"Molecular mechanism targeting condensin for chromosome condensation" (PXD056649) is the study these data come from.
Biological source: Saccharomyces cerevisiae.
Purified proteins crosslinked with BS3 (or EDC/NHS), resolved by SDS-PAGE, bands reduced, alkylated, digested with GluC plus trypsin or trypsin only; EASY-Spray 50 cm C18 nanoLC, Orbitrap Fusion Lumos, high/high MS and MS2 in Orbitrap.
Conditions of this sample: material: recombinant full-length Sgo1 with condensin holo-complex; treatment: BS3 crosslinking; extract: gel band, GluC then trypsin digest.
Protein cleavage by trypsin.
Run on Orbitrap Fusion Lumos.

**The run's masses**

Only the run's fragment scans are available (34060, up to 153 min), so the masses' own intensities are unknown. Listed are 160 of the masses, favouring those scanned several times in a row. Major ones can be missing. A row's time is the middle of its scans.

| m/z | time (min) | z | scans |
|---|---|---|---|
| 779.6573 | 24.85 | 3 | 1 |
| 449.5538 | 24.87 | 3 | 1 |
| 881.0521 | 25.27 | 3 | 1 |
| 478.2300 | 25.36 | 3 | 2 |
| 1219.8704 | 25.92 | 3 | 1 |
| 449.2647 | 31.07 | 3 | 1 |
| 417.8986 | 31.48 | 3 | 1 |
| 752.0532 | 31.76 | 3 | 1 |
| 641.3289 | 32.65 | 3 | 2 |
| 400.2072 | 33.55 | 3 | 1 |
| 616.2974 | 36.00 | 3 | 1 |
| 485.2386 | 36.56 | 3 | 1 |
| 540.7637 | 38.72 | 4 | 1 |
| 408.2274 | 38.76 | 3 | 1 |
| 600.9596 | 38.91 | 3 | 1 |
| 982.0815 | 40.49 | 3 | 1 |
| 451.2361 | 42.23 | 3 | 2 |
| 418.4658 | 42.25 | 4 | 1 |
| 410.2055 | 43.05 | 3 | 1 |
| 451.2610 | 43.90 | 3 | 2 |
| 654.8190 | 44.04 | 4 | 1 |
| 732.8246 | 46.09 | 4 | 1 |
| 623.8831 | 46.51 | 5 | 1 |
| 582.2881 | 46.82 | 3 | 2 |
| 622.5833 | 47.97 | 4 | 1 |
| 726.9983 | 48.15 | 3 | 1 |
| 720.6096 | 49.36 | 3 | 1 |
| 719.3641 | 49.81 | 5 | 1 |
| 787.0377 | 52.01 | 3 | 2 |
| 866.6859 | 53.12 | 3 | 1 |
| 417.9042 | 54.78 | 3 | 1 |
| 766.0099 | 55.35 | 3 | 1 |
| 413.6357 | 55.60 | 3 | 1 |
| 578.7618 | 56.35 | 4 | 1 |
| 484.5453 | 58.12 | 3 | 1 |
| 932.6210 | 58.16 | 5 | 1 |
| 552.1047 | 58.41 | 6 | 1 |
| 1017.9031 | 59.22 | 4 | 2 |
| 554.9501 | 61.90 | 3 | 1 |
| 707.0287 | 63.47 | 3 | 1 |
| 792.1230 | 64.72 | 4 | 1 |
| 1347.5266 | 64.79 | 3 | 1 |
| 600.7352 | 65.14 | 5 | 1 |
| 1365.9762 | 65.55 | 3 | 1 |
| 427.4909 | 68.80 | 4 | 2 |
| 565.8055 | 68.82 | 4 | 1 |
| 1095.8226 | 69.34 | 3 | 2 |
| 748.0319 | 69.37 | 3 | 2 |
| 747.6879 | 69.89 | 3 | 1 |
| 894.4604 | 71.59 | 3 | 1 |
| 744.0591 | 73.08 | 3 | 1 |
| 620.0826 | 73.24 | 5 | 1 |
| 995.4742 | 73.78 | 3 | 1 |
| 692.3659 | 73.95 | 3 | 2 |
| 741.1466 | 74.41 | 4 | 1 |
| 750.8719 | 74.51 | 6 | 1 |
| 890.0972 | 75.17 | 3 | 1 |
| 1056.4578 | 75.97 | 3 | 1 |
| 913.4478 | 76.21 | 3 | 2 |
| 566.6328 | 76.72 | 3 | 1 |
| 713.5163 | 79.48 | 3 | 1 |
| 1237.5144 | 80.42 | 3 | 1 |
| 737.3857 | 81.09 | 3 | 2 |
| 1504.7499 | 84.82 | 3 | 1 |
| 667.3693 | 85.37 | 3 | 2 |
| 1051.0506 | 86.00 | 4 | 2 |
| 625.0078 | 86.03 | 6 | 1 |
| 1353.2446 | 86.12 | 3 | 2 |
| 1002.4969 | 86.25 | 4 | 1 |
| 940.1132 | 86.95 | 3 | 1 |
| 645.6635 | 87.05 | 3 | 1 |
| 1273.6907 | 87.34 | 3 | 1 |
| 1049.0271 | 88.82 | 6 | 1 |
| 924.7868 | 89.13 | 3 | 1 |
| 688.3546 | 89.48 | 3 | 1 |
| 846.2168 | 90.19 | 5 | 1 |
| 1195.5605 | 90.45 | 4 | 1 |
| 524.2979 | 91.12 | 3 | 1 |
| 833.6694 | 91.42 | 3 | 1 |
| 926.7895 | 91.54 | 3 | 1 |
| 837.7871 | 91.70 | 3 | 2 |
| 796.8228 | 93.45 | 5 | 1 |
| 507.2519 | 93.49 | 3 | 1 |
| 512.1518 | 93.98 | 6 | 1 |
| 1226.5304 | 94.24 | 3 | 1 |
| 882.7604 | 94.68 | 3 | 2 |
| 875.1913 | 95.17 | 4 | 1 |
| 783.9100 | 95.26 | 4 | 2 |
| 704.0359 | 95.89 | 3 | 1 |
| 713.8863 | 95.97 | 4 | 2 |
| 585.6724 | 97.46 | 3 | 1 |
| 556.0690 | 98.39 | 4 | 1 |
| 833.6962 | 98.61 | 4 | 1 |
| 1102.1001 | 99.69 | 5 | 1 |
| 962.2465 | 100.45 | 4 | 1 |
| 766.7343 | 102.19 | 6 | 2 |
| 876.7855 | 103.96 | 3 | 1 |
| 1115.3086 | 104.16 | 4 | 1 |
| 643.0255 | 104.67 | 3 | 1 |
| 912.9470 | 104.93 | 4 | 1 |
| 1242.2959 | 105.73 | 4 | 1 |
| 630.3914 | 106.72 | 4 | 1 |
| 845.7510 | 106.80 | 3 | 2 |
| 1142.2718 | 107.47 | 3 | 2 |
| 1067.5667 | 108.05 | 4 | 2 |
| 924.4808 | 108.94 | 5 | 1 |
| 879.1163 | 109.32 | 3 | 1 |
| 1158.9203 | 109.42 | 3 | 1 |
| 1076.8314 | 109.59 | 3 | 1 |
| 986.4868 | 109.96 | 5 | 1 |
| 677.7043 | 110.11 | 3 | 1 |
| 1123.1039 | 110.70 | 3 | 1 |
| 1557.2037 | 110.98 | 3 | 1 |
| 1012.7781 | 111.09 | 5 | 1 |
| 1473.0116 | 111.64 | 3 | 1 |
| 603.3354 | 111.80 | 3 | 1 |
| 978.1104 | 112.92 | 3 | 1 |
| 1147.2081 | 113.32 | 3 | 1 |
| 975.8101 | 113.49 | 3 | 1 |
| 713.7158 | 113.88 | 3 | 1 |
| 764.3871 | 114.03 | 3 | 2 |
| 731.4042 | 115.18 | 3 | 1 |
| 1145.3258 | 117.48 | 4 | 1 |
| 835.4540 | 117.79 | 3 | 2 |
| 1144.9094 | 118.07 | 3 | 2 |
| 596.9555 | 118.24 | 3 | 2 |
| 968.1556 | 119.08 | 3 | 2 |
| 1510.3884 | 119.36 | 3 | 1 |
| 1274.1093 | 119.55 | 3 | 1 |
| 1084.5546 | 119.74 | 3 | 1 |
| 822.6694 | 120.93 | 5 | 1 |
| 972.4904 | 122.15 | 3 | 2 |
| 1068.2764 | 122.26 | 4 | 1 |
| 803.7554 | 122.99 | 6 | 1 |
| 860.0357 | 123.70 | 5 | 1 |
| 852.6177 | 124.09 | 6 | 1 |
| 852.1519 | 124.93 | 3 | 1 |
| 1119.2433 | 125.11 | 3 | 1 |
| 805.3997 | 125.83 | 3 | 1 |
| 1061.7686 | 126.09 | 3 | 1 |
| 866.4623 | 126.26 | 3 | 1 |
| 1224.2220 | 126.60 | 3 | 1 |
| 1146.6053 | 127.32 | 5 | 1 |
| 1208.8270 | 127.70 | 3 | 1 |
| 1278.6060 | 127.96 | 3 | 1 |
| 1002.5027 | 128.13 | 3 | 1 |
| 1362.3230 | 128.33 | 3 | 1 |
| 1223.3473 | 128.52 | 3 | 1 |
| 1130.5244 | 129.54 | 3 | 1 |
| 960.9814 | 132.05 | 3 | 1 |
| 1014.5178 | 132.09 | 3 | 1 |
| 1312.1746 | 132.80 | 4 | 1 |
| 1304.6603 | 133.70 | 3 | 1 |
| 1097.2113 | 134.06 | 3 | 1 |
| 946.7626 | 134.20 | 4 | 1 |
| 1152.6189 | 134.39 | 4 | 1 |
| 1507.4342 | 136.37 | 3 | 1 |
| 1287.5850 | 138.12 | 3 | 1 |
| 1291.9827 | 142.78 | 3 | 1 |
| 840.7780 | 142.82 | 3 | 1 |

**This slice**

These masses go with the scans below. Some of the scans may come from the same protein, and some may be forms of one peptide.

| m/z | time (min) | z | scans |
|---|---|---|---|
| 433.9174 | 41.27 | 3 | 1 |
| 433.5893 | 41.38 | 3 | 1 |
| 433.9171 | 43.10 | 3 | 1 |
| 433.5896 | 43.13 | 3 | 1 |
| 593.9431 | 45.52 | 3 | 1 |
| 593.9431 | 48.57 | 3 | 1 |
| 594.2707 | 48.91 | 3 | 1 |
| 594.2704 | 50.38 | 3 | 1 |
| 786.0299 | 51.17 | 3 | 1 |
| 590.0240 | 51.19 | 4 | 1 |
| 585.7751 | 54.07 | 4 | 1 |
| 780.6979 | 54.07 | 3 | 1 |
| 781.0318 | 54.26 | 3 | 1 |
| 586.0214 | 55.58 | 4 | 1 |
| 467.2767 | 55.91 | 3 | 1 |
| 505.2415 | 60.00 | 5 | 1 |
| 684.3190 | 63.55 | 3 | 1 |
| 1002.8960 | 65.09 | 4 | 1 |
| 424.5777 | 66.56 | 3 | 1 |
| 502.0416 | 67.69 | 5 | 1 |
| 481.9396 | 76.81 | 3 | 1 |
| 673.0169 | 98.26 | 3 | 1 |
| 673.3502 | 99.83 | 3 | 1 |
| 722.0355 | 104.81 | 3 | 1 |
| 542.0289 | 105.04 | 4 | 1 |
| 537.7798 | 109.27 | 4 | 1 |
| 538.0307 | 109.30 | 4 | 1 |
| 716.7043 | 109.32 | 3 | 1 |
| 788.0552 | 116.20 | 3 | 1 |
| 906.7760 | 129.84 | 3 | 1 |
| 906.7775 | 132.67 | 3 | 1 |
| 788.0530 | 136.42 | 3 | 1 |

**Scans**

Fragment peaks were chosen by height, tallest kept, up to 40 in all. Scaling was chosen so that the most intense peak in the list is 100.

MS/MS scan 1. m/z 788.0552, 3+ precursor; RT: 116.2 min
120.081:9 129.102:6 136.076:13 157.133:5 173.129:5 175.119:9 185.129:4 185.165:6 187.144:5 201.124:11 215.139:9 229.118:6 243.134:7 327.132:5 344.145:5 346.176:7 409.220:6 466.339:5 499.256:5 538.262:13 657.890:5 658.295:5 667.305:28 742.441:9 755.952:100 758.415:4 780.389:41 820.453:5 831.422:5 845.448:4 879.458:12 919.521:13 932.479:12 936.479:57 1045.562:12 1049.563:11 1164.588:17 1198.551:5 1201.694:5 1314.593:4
Likeliest peptide: LSYYVEETNVDIGVLEEYAR [0.99]
Assigned peaks: 136.076 (imm Y), 173.129 (a2), 175.119 (y1), 201.124 (b2), 215.139 (int. LE-CO), 229.118 (int. VE), 243.134 (int. LE), 327.132 (int. YY), 346.176 (b3-H2O), 409.220 (y3), 538.262 (y4), 667.305 (y5), 780.389 (y6), 879.458 (y7), 936.479 (y8), 1049.563 (y9), 1164.588 (y10)

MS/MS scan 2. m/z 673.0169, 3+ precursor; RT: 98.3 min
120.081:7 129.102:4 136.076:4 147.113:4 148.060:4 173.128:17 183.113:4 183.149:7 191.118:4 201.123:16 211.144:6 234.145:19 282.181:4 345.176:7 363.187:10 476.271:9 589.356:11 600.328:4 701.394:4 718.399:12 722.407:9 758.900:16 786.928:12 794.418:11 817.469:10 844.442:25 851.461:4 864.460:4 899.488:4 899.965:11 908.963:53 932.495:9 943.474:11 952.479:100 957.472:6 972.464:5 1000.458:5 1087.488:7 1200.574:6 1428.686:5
Likeliest peptide: LSEDELRELDVELIESK [0.99]
Assigned peaks: 129.102 (y1-H2O), 147.113 (y1), 173.128 (a2), 183.113 (b2-H2O), 201.123 (b2), 234.145 (y2), 345.176 (y3-H2O), 363.187 (y3), 476.271 (y4), 589.356 (y5), 718.399 (y6), 722.407 (y12^2), 786.928 (y13^2), 817.469 (y7), 844.442 (y14^2), 899.965 (y15-H2O^2), 908.963 (y15^2), 932.495 (y8), 943.474 (y16-H2O^2), 952.479 (y16^2), 972.464 (b8), 1200.574 (b10), 1428.686 (b12)

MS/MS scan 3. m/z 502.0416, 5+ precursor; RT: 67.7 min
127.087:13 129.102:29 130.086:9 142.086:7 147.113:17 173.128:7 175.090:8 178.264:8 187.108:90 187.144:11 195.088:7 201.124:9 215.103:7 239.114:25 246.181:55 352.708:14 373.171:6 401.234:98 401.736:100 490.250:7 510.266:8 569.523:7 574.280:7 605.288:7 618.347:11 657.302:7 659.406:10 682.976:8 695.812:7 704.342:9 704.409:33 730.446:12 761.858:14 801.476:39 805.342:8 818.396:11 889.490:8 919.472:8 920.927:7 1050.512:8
Likeliest peptide: DVTHTLGM(ox)LDDNKMDSVKEDVK [0.90]
Assigned peaks: 129.102 (y1-H2O), 130.086 (y1-NH3), 147.113 (y1), 187.108 (a2), 215.103 (b2), 246.181 (y2), 373.171 (int. KED), 490.250 (y4), 618.347 (y5), 704.342 (y12^2), 761.858 (y13^2), 818.396 (y14^2), 919.472 (y8), 1050.512 (y9)

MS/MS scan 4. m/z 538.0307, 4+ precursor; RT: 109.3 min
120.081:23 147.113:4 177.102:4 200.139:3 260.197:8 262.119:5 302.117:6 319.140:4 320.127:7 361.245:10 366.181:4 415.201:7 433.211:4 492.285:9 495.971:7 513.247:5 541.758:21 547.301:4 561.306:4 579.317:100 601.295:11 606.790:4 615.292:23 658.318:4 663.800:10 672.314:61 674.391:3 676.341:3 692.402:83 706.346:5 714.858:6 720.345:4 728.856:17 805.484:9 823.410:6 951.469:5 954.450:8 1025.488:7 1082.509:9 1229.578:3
Likeliest peptide: KRFDEFMAGFNIISMTLK with an M+1 precursor [0.99]
Assigned peaks: 120.081 (imm F), 147.113 (y1), 260.197 (y2), 262.119 (int. FN), 302.117 (int. SMT-H2O), 319.140 (int. GFN), 320.127 (int. SMT), 361.245 (y3), 433.211 (int. ISMT), 492.285 (y4), 513.247 (b8^2), 541.758 (b9^2), 547.301 (b4), 561.306 (y5-H2O), 579.317 (y5), 615.292 (b10^2), 663.800 (b11-NH3^2), 672.314 (b11^2), 674.391 (y6-H2O), 676.341 (b5), 692.402 (y6), 720.345 (b12-NH3^2), 728.856 (b12^2), 805.484 (y7), 823.410 (b6), 954.450 (b7), 1025.488 (b8), 1082.509 (b9), 1229.578 (b10)

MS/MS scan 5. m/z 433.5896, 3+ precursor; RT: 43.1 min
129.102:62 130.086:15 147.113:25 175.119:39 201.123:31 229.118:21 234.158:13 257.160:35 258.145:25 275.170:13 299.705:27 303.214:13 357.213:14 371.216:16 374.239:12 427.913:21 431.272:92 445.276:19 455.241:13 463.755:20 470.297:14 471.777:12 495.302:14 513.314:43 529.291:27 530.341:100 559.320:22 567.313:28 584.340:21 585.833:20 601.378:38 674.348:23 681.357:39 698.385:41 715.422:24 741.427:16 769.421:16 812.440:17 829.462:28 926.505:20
Likeliest peptide: KLDLNNAVQKR [0.99]
Assigned peaks: 175.119 (y1), 201.123 (int. LD-CO), 229.118 (int. LD), 257.160 (y4-NH3^2), 303.214 (y2), 357.213 (b3), 427.913 (p-NH3^3), 431.272 (y3), 470.297 (b4), 471.777 (y8^2), 513.314 (y4-NH3), 529.291 (y9^2), 530.341 (y4), 567.313 (b5-NH3), 584.340 (b5), 585.833 (y10^2), 601.378 (y5), 681.357 (b6-NH3), 698.385 (b6), 715.422 (y6), 741.427 (a7), 769.421 (b7), 812.440 (y7-NH3), 829.462 (y7)

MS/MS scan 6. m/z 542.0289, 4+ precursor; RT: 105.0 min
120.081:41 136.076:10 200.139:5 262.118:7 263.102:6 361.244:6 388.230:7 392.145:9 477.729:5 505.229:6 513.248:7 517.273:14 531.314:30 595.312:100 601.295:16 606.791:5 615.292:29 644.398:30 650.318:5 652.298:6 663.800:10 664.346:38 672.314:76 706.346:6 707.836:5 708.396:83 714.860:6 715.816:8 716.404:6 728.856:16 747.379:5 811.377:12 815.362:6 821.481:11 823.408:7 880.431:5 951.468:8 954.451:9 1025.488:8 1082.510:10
Likeliest peptide: KRFDEFMAGFNIISM(ox)TLK with an M+1 precursor [0.99]
Assigned peaks: 120.081 (imm F), 262.118 (int. FN), 263.102 (int. FD), 361.244 (y3), 392.145 (int. FDE), 477.729 (b7^2), 513.248 (b8^2), 531.314 (y5-CH4SO), 595.312 (y5), 615.292 (b10^2), 644.398 (y6-CH4SO), 663.800 (b11-NH3^2), 672.314 (b11^2), 708.396 (y6), 728.856 (b12^2), 821.481 (y7), 823.408 (b6), 954.451 (b7), 1025.488 (b8), 1082.510 (b9)

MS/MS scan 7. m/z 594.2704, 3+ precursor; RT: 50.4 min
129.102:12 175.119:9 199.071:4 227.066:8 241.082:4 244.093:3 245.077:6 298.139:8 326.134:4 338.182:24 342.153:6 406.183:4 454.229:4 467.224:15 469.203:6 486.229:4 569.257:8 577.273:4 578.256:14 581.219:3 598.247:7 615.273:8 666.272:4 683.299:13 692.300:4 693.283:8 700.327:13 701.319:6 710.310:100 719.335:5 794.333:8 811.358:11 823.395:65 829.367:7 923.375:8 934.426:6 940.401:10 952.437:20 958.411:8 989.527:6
Likeliest peptide: EDVKN(deam)NQELDQEYR [0.60] / EDVKNN(deam)QELDQEYR [0.20] / EDVKNNQ(deam)ELDQEYR [0.15]
Assigned peaks, taking the likeliest candidate: 175.119 (y1), 227.066 (b2-H2O), 244.093 (int. DQ), 245.077 (b2), 326.134 (b3-H2O), 338.182 (y2), 342.153 (b6-H2O^2), 406.183 (b7-H2O^2), 454.229 (b4-H2O), 467.224 (y3), 486.229 (int. KN(deam)NQ), 569.257 (b5-H2O), 577.273 (y4-H2O), 578.256 (y4-NH3), 683.299 (b6-H2O), 692.300 (y5-H2O), 693.283 (y5-NH3), 710.310 (y5), 719.335 (y11^2), 811.358 (b7-H2O), 823.395 (y6), 829.367 (b7), 934.426 (y7-H2O), 940.401 (b8-H2O), 952.437 (y7), 958.411 (b8)

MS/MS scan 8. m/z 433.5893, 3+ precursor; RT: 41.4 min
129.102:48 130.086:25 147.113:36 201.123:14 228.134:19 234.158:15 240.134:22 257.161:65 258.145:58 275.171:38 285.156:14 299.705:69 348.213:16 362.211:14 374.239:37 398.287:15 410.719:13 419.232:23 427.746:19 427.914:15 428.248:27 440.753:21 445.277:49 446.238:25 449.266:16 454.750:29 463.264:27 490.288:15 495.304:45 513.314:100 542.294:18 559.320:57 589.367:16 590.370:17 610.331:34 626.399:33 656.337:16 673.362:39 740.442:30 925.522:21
Likeliest peptide: RKLDLNNAVQK [0.99]
Assigned peaks: 129.102 (y1-H2O), 130.086 (y1-NH3), 147.113 (y1), 228.134 (int. LN), 257.161 (b4^2), 258.145 (y2-NH3), 275.171 (y2), 285.156 (int. NAV), 362.211 (b6-NH3^2), 374.239 (y3), 398.287 (b3), 419.232 (b7-NH3^2), 427.746 (b7^2), 427.914 (p-NH3^3), 428.248 (y4-NH3), 445.277 (y4), 454.750 (b8-NH3^2), 463.264 (b8^2), 495.304 (b4-H2O), 513.314 (b4), 542.294 (y5-NH3), 559.320 (y5), 626.399 (b5), 656.337 (y6-NH3), 673.362 (y6), 740.442 (b6), 925.522 (b8)

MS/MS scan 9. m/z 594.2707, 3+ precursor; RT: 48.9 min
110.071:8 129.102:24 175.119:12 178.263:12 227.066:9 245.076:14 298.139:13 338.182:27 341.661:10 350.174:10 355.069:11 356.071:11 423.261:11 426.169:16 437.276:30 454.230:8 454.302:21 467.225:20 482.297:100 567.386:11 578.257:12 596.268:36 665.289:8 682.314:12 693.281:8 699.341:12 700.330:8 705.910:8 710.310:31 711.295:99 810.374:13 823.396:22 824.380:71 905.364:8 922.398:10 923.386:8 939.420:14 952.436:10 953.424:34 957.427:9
Likeliest peptide: EDVKNNQELDQ(deam)EYR [0.99]
Assigned peaks: 175.119 (y1), 227.066 (b2-H2O), 245.076 (b2), 338.182 (y2), 341.661 (b6-H2O^2), 454.230 (b4-H2O), 467.225 (y3), 578.257 (y4-H2O), 596.268 (y4), 682.314 (b6-H2O), 693.281 (y5-H2O), 700.330 (b6), 711.295 (y5), 810.374 (b7-H2O), 824.380 (y6), 939.420 (b8-H2O), 953.424 (y7), 957.427 (b8)

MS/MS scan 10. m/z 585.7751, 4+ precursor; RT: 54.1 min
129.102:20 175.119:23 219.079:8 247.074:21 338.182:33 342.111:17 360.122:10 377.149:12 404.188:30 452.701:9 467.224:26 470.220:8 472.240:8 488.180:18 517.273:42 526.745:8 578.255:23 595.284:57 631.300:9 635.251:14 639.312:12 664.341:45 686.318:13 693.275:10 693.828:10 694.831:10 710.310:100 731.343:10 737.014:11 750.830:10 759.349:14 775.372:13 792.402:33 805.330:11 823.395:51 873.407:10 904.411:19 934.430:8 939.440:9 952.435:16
Relative to scan 9, the neutral mass is about 559.28 Da heavier. Recurring here: scan 9's y1, y2 and y3.
Likeliest peptide: MDSVKEDVKNNQELDQEYR [0.99]
Assigned peaks: 175.119 (y1), 219.079 (a2), 247.074 (b2), 338.182 (y2), 467.224 (y3), 472.240 (int. VKED), 578.255 (y4-NH3), 595.284 (y4), 686.318 (b12-NH3^2), 694.831 (b12^2), 710.310 (y5), 737.014 (y18^3), 750.830 (b13-NH3^2), 759.349 (b13^2), 823.395 (y6), 873.407 (b15^2), 904.411 (b8), 934.430 (y7-H2O), 952.435 (y7)

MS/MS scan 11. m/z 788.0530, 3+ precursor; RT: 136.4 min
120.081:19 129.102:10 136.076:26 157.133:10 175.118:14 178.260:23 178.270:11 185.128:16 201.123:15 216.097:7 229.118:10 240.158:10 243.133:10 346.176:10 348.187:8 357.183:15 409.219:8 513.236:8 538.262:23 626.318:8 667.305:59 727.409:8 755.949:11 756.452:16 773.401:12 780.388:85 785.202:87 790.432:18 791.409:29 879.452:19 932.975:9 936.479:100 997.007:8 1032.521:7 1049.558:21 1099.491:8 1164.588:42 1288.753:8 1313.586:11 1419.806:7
Same precursor as scan 1, but 20 min later. Shared peaks include that scan's y3, y4, y5, y6, y7, y8, y9 and y10.
Likeliest peptide: LSYYVEETNVDIGVLEEYAR [0.99]
Assigned peaks: 136.076 (imm Y), 175.118 (y1), 201.123 (b2), 216.097 (int. TN), 229.118 (int. VE), 243.133 (int. LE), 346.176 (b3-H2O), 409.219 (y3), 513.236 (int. SYYV), 538.262 (y4), 626.318 (b5), 667.305 (y5), 780.388 (y6), 879.452 (y7), 936.479 (y8), 1049.558 (y9), 1099.491 (b9), 1164.588 (y10), 1313.586 (b11)

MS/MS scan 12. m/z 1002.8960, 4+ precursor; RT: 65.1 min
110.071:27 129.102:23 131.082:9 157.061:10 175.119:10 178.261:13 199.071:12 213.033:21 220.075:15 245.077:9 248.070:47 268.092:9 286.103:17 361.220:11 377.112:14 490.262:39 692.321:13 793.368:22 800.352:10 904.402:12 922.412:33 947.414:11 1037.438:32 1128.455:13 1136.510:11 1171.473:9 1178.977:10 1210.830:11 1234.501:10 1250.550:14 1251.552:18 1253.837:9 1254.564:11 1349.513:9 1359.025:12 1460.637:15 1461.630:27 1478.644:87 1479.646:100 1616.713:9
Likeliest peptide: SC(cam)ETQDESEIKDAETSC(cam)DN(deam)YHPM(ox)NIDETSDEVSR [0.40] / SC(cam)ETQDESEIKDAETSC(cam)DNYHPM(ox)N(deam)IDETSDEVSR [0.35] / SC(cam)ETQ(deam)DESEIKDAETSC(cam)DNYHPM(ox)NIDETSDEVSR [0.10] / SC(cam)ETQDESEIKDAETSC(cam)DNYHPM(ox)NIDETSDEVSR with an M+1 precursor [0.05]
Assigned peaks, taking the likeliest candidate: 110.071 (imm H), 175.119 (y1), 220.075 (a2), 248.070 (b2), 361.220 (y3), 377.112 (b3), 490.262 (y4), 692.321 (y6), 793.368 (y7), 904.402 (y8-H2O), 922.412 (y8), 1037.438 (y9)

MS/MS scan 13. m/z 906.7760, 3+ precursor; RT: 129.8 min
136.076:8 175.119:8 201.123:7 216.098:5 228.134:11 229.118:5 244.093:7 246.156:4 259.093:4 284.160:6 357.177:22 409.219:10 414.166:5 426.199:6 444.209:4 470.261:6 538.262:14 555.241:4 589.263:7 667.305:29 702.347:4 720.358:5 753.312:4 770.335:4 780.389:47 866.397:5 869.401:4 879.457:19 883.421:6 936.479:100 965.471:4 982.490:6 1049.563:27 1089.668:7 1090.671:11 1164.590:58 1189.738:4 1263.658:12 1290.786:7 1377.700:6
Against scan 1, the neutral mass is about 356.16 Da heavier. Recurring here: scan 1's y3, y4, y5, y6, y7, y8, y9 and y10.
Likeliest peptide: INELSYYVEETNVDIGVLEEYAR [0.99]
Assigned peaks: 136.076 (imm Y), 175.119 (y1), 201.123 (int. LS), 216.098 (int. TN), 228.134 (b2), 229.118 (int. VE), 244.093 (int. NE), 246.156 (y2), 259.093 (int. EE), 357.177 (b3), 409.219 (y3), 414.166 (int. SYY), 444.209 (int. NELS), 470.261 (b4), 538.262 (y4), 555.241 (int. YYVE), 667.305 (y5), 702.347 (b6-H2O), 720.358 (b6), 780.389 (y6), 866.397 (b7-NH3), 879.457 (y7), 883.421 (b7), 936.479 (y8), 982.490 (b8), 1049.563 (y9), 1164.590 (y10), 1263.658 (y11), 1377.700 (y12)

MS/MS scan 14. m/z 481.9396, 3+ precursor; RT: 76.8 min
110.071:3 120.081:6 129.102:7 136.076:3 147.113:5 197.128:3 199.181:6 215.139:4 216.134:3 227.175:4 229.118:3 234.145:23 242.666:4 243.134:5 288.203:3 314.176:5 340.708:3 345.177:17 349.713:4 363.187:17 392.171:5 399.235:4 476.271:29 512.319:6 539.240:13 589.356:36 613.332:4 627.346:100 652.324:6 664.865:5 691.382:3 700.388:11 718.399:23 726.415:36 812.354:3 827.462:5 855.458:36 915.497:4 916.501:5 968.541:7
Relative to scan 2, this peptide measures about 573.23 Da lighter. Recurring here: scan 2's y1, y2, y3, y4, y5 and y6. Moved by the same mass: that scan's b8 to 399.235 (b3 here), b10 to 627.346 (b5 here), b12 to 855.458 (b7 here).
Likeliest peptide: LRELDVELIESK [0.99]
Assigned peaks: 129.102 (y1-H2O), 147.113 (y1), 199.181 (int. LI-CO), 215.139 (int. EL-CO), 216.134 (y2-H2O), 227.175 (int. LI), 229.118 (int. LD), 234.145 (y2), 243.134 (int. EL), 314.176 (b5^2), 345.177 (y3-H2O), 363.187 (y3), 399.235 (b3), 476.271 (y4), 512.319 (b4), 589.356 (y5), 627.346 (b5), 700.388 (y6-H2O), 718.399 (y6), 726.415 (b6), 827.462 (a7), 855.458 (b7), 968.541 (b8)

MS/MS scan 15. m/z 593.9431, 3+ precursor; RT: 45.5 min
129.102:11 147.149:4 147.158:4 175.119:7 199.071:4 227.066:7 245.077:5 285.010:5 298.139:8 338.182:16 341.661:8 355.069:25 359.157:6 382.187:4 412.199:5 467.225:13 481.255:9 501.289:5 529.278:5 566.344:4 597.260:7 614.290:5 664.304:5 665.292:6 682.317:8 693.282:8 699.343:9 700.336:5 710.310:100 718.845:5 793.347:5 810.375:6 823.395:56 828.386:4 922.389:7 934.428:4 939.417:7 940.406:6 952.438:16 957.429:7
Relative to scan 9, the neutral mass is about 0.98 Da lighter. Shared peaks include scan 9's b2, b8, y1, y2 and y3. Shifted by that mass: that scan's y5 to 710.310, y6 to 823.395, y7 to 952.438.
Likeliest peptide: EDVKNNQELDQEYR [0.99]
Assigned peaks: 175.119 (y1), 227.066 (b2-H2O), 245.077 (b2), 338.182 (y2), 341.661 (b6-H2O^2), 412.199 (y6^2), 467.225 (y3), 682.317 (b6-H2O), 693.282 (y5-NH3), 710.310 (y5), 718.845 (y11^2), 810.375 (b7-H2O), 823.395 (y6), 828.386 (b7), 934.428 (y7-H2O), 939.417 (b8-H2O), 940.406 (b8-NH3), 952.438 (y7), 957.429 (b8)

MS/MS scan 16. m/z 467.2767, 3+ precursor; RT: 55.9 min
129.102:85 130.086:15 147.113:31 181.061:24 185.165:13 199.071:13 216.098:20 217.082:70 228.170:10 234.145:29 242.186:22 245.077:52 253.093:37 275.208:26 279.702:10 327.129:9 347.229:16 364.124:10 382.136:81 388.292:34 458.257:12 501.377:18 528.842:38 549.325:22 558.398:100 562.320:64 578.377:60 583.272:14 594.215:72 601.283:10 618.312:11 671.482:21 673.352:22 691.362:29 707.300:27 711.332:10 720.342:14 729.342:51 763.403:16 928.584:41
Likeliest peptide: DEVKEQLGILKK [0.99]
Assigned peaks: 129.102 (y1-H2O), 130.086 (y1-NH3), 147.113 (y1), 217.082 (a2), 228.170 (int. VK), 242.186 (int. LK), 245.077 (b2), 275.208 (y2), 279.702 (y5^2), 388.292 (y3), 501.377 (y4), 528.842 (y9^2), 558.398 (y5), 578.377 (y10^2), 583.272 (b5-H2O), 601.283 (b5), 671.482 (y6), 711.332 (b6-H2O), 729.342 (b6), 928.584 (y8)
Probable second peptide in the scan: DHEPDLESQISK (3+), giving 234.145 (y2), 253.093 (b2), 347.229 (y3), 382.136 (b3), 562.320 (y5), 594.215 (b5), 691.362 (y6), 707.300 (b6)

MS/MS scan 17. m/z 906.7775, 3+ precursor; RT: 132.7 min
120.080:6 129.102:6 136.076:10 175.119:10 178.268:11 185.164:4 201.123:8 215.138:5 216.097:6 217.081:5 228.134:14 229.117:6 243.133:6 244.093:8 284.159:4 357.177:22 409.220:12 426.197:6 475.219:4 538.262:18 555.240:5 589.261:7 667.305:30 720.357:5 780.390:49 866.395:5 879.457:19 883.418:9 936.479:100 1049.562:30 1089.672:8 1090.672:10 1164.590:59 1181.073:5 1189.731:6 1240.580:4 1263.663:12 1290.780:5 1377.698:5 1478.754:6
The same precursor as scan 13, but 3 min later. The peaks in common include scan 13's y5, y6, y7, y8, y9, y10, y11 and y12.
Likeliest peptide: INELSYYVEETNVDIGVLEEYAR [0.99]
Assigned peaks: 136.076 (imm Y), 175.119 (y1), 201.123 (int. LS), 215.138 (int. EL-CO), 216.097 (int. TN), 228.134 (b2), 229.117 (int. VE), 243.133 (int. EL), 244.093 (int. NE), 357.177 (b3), 409.220 (y3), 538.262 (y4), 667.305 (y5), 720.357 (b6), 780.390 (y6), 866.395 (b7-NH3), 879.457 (y7), 883.418 (b7), 936.479 (y8), 1049.562 (y9), 1164.590 (y10), 1240.580 (b10), 1263.663 (y11), 1377.698 (y12), 1478.754 (y13)

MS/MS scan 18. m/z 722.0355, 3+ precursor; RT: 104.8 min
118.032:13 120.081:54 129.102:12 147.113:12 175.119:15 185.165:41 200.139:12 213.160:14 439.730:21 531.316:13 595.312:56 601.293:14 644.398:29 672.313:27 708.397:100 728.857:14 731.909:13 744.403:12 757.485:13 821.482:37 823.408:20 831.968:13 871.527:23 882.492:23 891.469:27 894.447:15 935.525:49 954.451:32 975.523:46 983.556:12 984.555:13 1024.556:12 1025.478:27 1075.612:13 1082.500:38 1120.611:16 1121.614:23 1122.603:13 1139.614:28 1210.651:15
Likeliest peptide: KRFDEFMAGFNIISM(ox)TLK [0.99]
Assigned peaks: 120.081 (imm F), 129.102 (y1-H2O), 147.113 (y1), 531.316 (y5-CH4SO), 595.312 (y5), 644.398 (y6-CH4SO), 672.313 (b11^2), 708.397 (y6), 728.857 (b12^2), 757.485 (y7-CH4SO), 821.482 (y7), 823.408 (b6), 871.527 (y8-CH4SO), 935.525 (y8), 954.451 (b7), 1025.478 (b8), 1075.612 (y10-CH4SO), 1082.500 (b9), 1139.614 (y10), 1210.651 (y11)

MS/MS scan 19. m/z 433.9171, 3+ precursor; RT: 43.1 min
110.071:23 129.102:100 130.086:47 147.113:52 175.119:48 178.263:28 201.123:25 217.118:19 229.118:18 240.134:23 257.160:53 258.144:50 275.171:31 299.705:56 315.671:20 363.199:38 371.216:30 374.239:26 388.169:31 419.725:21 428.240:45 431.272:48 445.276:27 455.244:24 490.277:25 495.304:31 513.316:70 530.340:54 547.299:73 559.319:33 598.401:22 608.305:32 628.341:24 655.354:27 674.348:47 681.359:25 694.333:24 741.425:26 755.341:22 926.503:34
Relative to scan 8, this peptide measures about 0.98 Da heavier. Shared peaks include that scan's b4, b4^2, y1, y2, y3, y4 and y5. Moved by the same mass, divided by the ion's charge: scan 8's b6 to 741.425, b7^2 to 428.240, b8 to 926.503, y6 to 674.348.
Likeliest peptide: RKLDLN(deam)NAVQK [0.99]
Assigned peaks: 129.102 (y1-H2O), 130.086 (y1-NH3), 147.113 (y1), 201.123 (int. LD-CO), 229.118 (int. LD), 257.160 (b4^2), 258.144 (y2-NH3), 275.171 (y2), 371.216 (b6^2), 374.239 (y3), 419.725 (b7-NH3^2), 428.240 (b7^2), 445.276 (y4), 455.244 (b8-NH3^2), 495.304 (b4-H2O), 513.316 (b4), 559.319 (y5), 674.348 (y6), 741.425 (b6), 926.503 (b8)

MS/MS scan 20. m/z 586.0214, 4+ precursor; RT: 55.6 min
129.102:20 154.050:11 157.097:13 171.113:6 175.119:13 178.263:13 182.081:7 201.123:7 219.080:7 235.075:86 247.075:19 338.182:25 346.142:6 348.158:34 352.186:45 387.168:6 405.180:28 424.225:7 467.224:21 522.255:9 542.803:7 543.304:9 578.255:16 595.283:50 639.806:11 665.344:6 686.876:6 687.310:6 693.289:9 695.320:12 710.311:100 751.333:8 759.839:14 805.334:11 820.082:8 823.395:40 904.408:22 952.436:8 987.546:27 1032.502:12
Likeliest peptide: MDSVKEDVKNN(deam)QELDQEYR [0.45] / MDSVKEDVKN(deam)NQELDQEYR [0.35] / MDSVKEDVKNNQ(deam)ELDQEYR [0.20]
Assigned peaks, taking the likeliest candidate: 175.119 (y1), 219.080 (a2), 247.075 (b2), 338.182 (y2), 467.224 (y3), 578.255 (y4-NH3), 595.283 (y4), 693.289 (y5-NH3), 695.320 (b12^2), 710.311 (y5), 751.333 (b13-NH3^2), 759.839 (b13^2), 805.334 (b7), 823.395 (y6), 904.408 (b8), 952.436 (y7), 1032.502 (b9)

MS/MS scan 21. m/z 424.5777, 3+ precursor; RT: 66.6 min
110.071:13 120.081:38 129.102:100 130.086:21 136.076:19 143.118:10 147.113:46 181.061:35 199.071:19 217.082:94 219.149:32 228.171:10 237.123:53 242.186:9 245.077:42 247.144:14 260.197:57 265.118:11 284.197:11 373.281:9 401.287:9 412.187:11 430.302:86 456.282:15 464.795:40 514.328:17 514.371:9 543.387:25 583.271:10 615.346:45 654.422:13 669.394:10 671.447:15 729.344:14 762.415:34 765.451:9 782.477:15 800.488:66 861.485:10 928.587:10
Relative to scan 16, the neutral mass is about 128.10 Da lighter. Shared peaks include scan 16's b2, b6 and y1. Moved by the same mass: scan 16's y3 to 260.197 (y2 here), y4 to 373.281 (y3 here), y5 to 430.302 (y4 here), y6 to 543.387 (y5 here), y8 to 800.488 (y7 here).
Likeliest peptide: DEVKEQLGILK [0.99]
Assigned peaks: 129.102 (y1-H2O), 130.086 (y1-NH3), 147.113 (y1), 217.082 (a2), 228.171 (int. VK), 242.186 (y2-H2O), 245.077 (b2), 260.197 (y2), 284.197 (int. LGI), 373.281 (y3), 430.302 (y4), 456.282 (y8-NH3^2), 464.795 (y8^2), 514.328 (y9^2), 543.387 (y5), 583.271 (b5-H2O), 654.422 (y6-NH3), 671.447 (y6), 729.344 (b6), 782.477 (y7-H2O), 800.488 (y7), 928.587 (y8)

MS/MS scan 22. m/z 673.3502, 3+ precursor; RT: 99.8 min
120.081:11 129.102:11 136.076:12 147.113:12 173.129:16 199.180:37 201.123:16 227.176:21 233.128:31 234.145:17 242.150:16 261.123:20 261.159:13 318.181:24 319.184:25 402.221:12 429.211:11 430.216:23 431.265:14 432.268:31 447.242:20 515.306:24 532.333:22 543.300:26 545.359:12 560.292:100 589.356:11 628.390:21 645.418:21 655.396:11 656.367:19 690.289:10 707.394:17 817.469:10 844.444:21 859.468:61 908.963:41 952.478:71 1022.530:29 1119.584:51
Likeliest peptide: LSEDELRELDVELIESK with an M+1 precursor [0.90]
Assigned peaks: 129.102 (y1-H2O), 147.113 (y1), 173.129 (a2), 201.123 (b2), 234.145 (y2), 589.356 (y5), 817.469 (y7), 844.444 (y14^2), 908.963 (y15^2), 952.478 (y16^2)

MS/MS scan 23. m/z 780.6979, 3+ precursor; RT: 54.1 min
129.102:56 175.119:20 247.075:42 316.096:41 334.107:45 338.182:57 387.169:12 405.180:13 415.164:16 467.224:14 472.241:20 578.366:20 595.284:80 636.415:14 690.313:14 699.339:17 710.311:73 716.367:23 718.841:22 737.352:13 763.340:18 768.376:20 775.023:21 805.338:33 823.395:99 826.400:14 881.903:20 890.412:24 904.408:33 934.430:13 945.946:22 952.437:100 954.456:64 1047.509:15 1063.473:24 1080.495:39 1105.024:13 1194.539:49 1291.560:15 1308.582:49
The same neutral mass as scan 10, at another charge and at about the same time. The peaks in common include that scan's b8, y1, y2, y3, y4, y5, y6 and y7.
Likeliest peptide: MDSVKEDVKNNQELDQEYR [0.99]
Assigned peaks: 175.119 (y1), 247.075 (b2), 316.096 (b3-H2O), 334.107 (b3), 338.182 (y2), 415.164 (b4-H2O), 467.224 (y3), 472.241 (int. VKED), 595.284 (y4), 690.313 (b6), 710.311 (y5), 718.841 (y11^2), 768.376 (y12^2), 775.023 (p-NH3^3), 805.338 (b7), 823.395 (y6), 881.903 (y14-NH3^2), 890.412 (y14^2), 904.408 (b8), 934.430 (y7-H2O), 945.946 (y15-NH3^2), 952.437 (y7), 954.456 (y15^2), 1047.509 (y17^2), 1063.473 (y8-NH3), 1080.495 (y8), 1105.024 (y18^2), 1194.539 (y9), 1291.560 (y10-NH3), 1308.582 (y10)

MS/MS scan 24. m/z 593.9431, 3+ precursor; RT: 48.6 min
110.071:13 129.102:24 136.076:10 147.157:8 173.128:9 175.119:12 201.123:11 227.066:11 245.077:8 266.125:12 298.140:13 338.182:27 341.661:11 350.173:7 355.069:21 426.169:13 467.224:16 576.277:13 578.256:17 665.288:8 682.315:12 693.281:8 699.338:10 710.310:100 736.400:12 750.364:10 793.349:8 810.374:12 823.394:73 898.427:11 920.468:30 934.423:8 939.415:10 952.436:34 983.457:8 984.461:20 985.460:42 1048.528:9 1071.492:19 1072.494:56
The same precursor as scan 15, but 3 min later. Shared peaks include that scan's b2, y1, y2, y3, y5, y6 and y7.
Likeliest peptide: EDVKNNQELDQEYR [0.99]
Assigned peaks: 136.076 (imm Y), 175.119 (y1), 227.066 (b2-H2O), 245.077 (b2), 338.182 (y2), 341.661 (b6-H2O^2), 467.224 (y3), 578.256 (y4-NH3), 682.315 (b6-H2O), 693.281 (y5-NH3), 710.310 (y5), 810.374 (b7-H2O), 823.394 (y6), 934.423 (y7-H2O), 939.415 (b8-H2O), 952.436 (y7)

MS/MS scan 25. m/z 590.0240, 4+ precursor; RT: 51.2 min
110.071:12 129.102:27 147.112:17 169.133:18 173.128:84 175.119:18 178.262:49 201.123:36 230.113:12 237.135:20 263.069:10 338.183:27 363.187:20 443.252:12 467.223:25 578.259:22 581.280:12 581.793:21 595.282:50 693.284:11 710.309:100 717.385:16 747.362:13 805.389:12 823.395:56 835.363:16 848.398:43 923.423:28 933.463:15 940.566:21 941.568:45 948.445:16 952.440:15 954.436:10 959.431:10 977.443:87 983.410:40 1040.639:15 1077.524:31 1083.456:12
Likeliest peptide: M(ox)DSVKEDVKNNQELDQEYR with an M+1 precursor [0.90]
Assigned peaks: 175.119 (y1), 263.069 (b2), 338.183 (y2), 467.223 (y3), 578.259 (y4-NH3), 595.282 (y4), 693.284 (y5-NH3), 710.309 (y5), 805.389 (y6-H2O), 823.395 (y6), 952.440 (y7)

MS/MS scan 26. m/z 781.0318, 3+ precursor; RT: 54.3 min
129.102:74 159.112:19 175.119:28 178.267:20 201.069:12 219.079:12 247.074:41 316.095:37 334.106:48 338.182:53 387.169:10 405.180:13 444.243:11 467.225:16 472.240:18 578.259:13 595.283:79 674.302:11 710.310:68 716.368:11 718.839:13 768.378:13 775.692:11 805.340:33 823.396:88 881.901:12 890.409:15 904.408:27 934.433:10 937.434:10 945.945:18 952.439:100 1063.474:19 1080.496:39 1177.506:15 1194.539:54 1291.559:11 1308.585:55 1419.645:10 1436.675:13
Likeliest peptide: MDSVKEDVKNNQELDQEYR with an M+1 precursor [0.99]
Assigned peaks: 175.119 (y1), 219.079 (a2), 247.074 (b2), 316.095 (b3-H2O), 334.106 (b3), 338.182 (y2), 444.243 (int. SVKE), 467.225 (y3), 472.240 (int. VKED), 578.259 (y4-NH3), 595.283 (y4), 710.310 (y5), 718.839 (y11^2), 768.378 (y12^2), 805.340 (b7), 823.396 (y6), 881.901 (y14-NH3^2), 890.409 (y14^2), 904.408 (b8), 934.433 (y7-H2O), 937.434 (b16^2), 945.945 (y15-NH3^2), 952.439 (y7), 1063.474 (y8-NH3), 1080.496 (y8), 1177.506 (y9-NH3), 1194.539 (y9), 1291.559 (y10-NH3), 1308.585 (y10), 1419.645 (y11-NH3), 1436.675 (y11)

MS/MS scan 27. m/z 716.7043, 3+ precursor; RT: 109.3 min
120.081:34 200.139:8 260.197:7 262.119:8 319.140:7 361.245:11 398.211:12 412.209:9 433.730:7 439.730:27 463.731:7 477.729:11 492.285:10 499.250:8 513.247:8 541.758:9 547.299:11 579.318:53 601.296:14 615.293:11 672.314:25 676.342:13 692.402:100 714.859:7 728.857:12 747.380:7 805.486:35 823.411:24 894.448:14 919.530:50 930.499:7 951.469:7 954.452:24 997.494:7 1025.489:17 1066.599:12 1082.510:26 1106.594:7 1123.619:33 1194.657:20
Against scan 18, the neutral mass is about 15.99 Da lighter. Recurring here: that scan's b6, b7, b8, b9, b11^2 and b12^2. Moved by the same mass: that scan's y5 to 579.318, y6 to 692.402, y7 to 805.486, y8 to 919.530, y10 to 1123.619.
Likeliest peptide: KRFDEFMAGFNIISMTLK [0.99]
Assigned peaks: 120.081 (imm F), 260.197 (y2), 262.119 (int. FN), 319.140 (int. GFN), 361.245 (y3), 412.209 (b6^2), 477.729 (b7^2), 492.285 (y4), 513.247 (b8^2), 541.758 (b9^2), 547.299 (b4), 579.318 (y5), 615.293 (b10^2), 672.314 (b11^2), 676.342 (b5), 692.402 (y6), 728.857 (b12^2), 805.486 (y7), 823.411 (b6), 919.530 (y8), 954.452 (b7), 997.494 (a8), 1025.489 (b8), 1066.599 (y9), 1082.510 (b9), 1106.594 (y10-NH3), 1123.619 (y10), 1194.657 (y11)

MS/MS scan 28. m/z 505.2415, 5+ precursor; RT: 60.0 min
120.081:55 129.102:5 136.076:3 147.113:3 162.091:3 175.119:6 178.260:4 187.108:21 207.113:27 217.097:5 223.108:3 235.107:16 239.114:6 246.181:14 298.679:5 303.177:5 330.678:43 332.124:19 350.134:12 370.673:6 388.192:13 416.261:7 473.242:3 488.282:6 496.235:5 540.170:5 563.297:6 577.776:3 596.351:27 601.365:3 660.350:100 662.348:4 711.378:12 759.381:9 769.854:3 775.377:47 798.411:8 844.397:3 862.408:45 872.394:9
Against scan 3, this peptide measures about 16.00 Da heavier. The peaks in common include that scan's y1 and y2. Moved by the same mass, divided by the ion's charge: that scan's y13^2 to 769.854.
Likeliest peptide: DVTHTLGM(ox)LDDNKM(ox)DSVKEDVK [0.60]
Assigned peaks: 129.102 (y1-H2O), 147.113 (y1), 187.108 (a2), 246.181 (y2), 769.854 (y13^2)

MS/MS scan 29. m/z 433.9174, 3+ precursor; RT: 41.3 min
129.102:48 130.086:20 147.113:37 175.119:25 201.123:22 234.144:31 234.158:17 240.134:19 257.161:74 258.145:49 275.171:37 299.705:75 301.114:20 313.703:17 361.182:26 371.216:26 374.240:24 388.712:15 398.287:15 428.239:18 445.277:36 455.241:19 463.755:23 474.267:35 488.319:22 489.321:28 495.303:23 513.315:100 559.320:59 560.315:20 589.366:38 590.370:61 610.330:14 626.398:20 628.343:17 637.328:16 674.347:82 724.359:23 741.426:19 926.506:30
Same precursor as scan 19, but 2 min earlier. Recurring here: that scan's b7^2, b8, y1, y2, y3, y4, y5 and y6.
Likeliest peptide: RKLDLN(deam)NAVQK [0.99]
Assigned peaks: 129.102 (y1-H2O), 130.086 (y1-NH3), 147.113 (y1), 257.161 (b4^2), 258.145 (y2-NH3), 275.171 (y2), 301.114 (int. N(deam)NA), 313.703 (b5^2), 371.216 (b6^2), 374.240 (y3), 398.287 (b3), 428.239 (b7^2), 445.277 (y4), 455.241 (b8-NH3^2), 463.755 (b8^2), 495.303 (b4-H2O), 513.315 (b4), 559.320 (y5), 626.398 (b5), 674.347 (y6), 741.426 (b6), 926.506 (b8)

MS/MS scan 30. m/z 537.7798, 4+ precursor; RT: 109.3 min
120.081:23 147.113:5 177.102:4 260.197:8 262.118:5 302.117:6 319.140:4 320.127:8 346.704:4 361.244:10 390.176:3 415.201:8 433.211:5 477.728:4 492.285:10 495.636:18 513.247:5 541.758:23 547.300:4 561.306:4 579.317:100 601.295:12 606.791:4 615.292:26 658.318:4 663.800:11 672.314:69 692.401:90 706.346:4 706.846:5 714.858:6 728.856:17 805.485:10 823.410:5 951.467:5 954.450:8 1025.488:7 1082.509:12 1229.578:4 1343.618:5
Same neutral mass as scan 27, in a different charge state and at about the same time. The peaks in common include that scan's b11^2, b12^2, y2, y3, y4, y5, y6 and y7.
Likeliest peptide: KRFDEFMAGFNIISMTLK [0.99]
Assigned peaks: 120.081 (imm F), 147.113 (y1), 260.197 (y2), 262.118 (int. FN), 302.117 (int. SMT-H2O), 319.140 (int. GFN), 320.127 (int. SMT), 346.704 (y6^2), 361.244 (y3), 390.176 (int. AGFN), 433.211 (int. ISMT), 477.728 (b7^2), 492.285 (y4), 513.247 (b8^2), 541.758 (b9^2), 547.300 (b4), 561.306 (y5-H2O), 579.317 (y5), 615.292 (b10^2), 663.800 (b11-NH3^2), 672.314 (b11^2), 692.401 (y6), 728.856 (b12^2), 805.485 (y7), 823.410 (b6), 954.450 (b7), 1025.488 (b8), 1082.509 (b9), 1229.578 (b10), 1343.618 (b11)

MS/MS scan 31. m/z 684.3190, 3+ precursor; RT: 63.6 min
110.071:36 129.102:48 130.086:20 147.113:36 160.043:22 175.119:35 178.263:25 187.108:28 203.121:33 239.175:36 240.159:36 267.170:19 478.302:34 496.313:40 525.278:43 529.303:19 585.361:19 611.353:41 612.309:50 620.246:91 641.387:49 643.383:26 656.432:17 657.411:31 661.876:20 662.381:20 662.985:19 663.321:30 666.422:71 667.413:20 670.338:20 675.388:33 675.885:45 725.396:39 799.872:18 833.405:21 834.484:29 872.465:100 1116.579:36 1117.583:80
Likeliest peptide: DVTHTLGM(ox)LDDNKM(ox)DSVK [0.60]
Assigned peaks: 110.071 (imm H), 129.102 (y1-H2O), 130.086 (y1-NH3), 147.113 (y1), 187.108 (a2), 662.985 (p-CH4SO^3), 663.321 (p-CH4SO^3 iso1), 799.872 (y14^2)

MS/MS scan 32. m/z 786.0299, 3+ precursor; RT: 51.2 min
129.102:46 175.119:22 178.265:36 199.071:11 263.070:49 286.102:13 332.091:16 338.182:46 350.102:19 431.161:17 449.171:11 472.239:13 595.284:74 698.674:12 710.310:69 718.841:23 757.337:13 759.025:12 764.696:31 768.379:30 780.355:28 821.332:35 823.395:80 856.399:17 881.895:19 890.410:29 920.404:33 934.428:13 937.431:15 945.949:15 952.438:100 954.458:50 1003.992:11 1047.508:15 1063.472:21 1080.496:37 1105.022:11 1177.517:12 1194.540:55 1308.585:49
Relative to scan 23, this peptide measures about 16.00 Da heavier. Shared peaks include that scan's y9, y10, y11^2, y12^2, y14^2, y15^2, y17^2 and y18^2. Moved by the same mass: that scan's b2 to 263.070, b3 to 350.102, b7 to 821.332, b8 to 920.404.
Likeliest peptide: M(ox)DSVKEDVKNNQELDQEYR [0.99]
Assigned peaks: 175.119 (y1), 199.071 (b2-CH4SO), 263.070 (b2), 286.102 (b3-CH4SO), 332.091 (b3-H2O), 338.182 (y2), 350.102 (b3), 431.161 (b4-H2O), 449.171 (b4), 472.239 (int. VKED), 595.284 (y4), 698.674 (y17^3), 710.310 (y5), 718.841 (y11^2), 757.337 (b7-CH4SO), 764.696 (p-CH4SO^3), 768.379 (y12^2), 780.355 (p-NH3^3), 821.332 (b7), 823.395 (y6), 856.399 (b8-CH4SO), 881.895 (y14-NH3^2), 890.410 (y14^2), 920.404 (b8), 934.428 (y7-H2O), 945.949 (y15-NH3^2), 952.438 (y7), 954.458 (y15^2), 1003.992 (y16^2), 1047.508 (y17^2), 1063.472 (y8-NH3), 1080.496 (y8), 1105.022 (y18^2), 1177.517 (y9-NH3), 1194.540 (y9), 1308.585 (y10)

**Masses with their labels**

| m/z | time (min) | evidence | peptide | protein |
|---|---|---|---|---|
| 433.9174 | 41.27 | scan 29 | RKLDLN(deam)NAVQK | SMC4 |
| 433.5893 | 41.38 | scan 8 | RKLDLNNAVQK | SMC4 |
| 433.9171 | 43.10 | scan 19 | RKLDLN(deam)NAVQK | SMC4 |
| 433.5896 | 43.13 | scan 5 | KLDLNNAVQKR | SMC4 |
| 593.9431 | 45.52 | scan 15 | EDVKNNQELDQEYR | SMC4 |
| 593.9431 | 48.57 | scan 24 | EDVKNNQELDQEYR | SMC4 |
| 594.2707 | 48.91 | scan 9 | EDVKNNQELDQ(deam)EYR | SMC4 |
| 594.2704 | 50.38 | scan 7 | EDVKN(deam)NQELDQEYR (site uncertain) | SMC4 |
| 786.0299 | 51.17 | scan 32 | M(ox)DSVKEDVKNNQELDQEYR | SMC4 |
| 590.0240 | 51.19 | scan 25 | M(ox)DSVKEDVKNNQELDQEYR with an M+1 precursor | SMC4 |
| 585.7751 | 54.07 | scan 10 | MDSVKEDVKNNQELDQEYR | SMC4 |
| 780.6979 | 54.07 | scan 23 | MDSVKEDVKNNQELDQEYR | SMC4 |
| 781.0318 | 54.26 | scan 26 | MDSVKEDVKNNQELDQEYR with an M+1 precursor | SMC4 |
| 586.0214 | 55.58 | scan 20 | MDSVKEDVKNN(deam)QELDQEYR (site uncertain) | SMC4 |
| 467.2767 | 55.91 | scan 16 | DEVKEQLGILKK | SMC4 |
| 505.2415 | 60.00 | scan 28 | DVTHTLGM(ox)LDDNKM(ox)DSVKEDVK (uncertain) | SMC4, if the peptide is right |
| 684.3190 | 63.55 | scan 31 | DVTHTLGM(ox)LDDNKM(ox)DSVK (uncertain) | SMC4, if the peptide is right |
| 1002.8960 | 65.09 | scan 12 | SC(cam)ETQDESEIKDAETSC(cam)DN(deam)YHPM(ox)NIDETSDEVSR (uncertain) | SMC4 |
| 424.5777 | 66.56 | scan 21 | DEVKEQLGILK | SMC4 |
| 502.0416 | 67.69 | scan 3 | DVTHTLGM(ox)LDDNKMDSVKEDVK | SMC4 |
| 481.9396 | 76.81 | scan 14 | LRELDVELIESK | SMC4 |
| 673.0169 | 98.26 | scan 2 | LSEDELRELDVELIESK | SMC4 |
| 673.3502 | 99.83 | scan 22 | LSEDELRELDVELIESK with an M+1 precursor | SMC4 |
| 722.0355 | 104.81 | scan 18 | KRFDEFMAGFNIISM(ox)TLK | SMC4 |
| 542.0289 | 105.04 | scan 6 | KRFDEFMAGFNIISM(ox)TLK with an M+1 precursor | SMC4 |
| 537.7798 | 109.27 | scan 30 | KRFDEFMAGFNIISMTLK | SMC4 |
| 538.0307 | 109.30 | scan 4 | KRFDEFMAGFNIISMTLK with an M+1 precursor | SMC4 |
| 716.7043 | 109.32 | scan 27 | KRFDEFMAGFNIISMTLK | SMC4 |
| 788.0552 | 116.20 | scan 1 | LSYYVEETNVDIGVLEEYAR | SMC4 |
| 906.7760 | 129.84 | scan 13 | INELSYYVEETNVDIGVLEEYAR | SMC4 |
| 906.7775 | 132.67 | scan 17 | INELSYYVEETNVDIGVLEEYAR | SMC4 |
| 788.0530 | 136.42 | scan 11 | LSYYVEETNVDIGVLEEYAR | SMC4 |

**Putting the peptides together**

- Scans 1, 2, 3, 4, 5, 6, 7, 8, 9, 10, 11, 12, 13, 14, 15, 16, 17, 18, 19, 20, 21, 22, 23, 24, 25, 26, 27, 29, 30 and 32: 13 peptides of Structural maintenance of chromosomes protein 4 (SMC4, Q12267). These scans cover residues 1121-1186, 1191-1230 and 1238-1279 of its 1418 residues. Scans 28 and 31 may belong here too.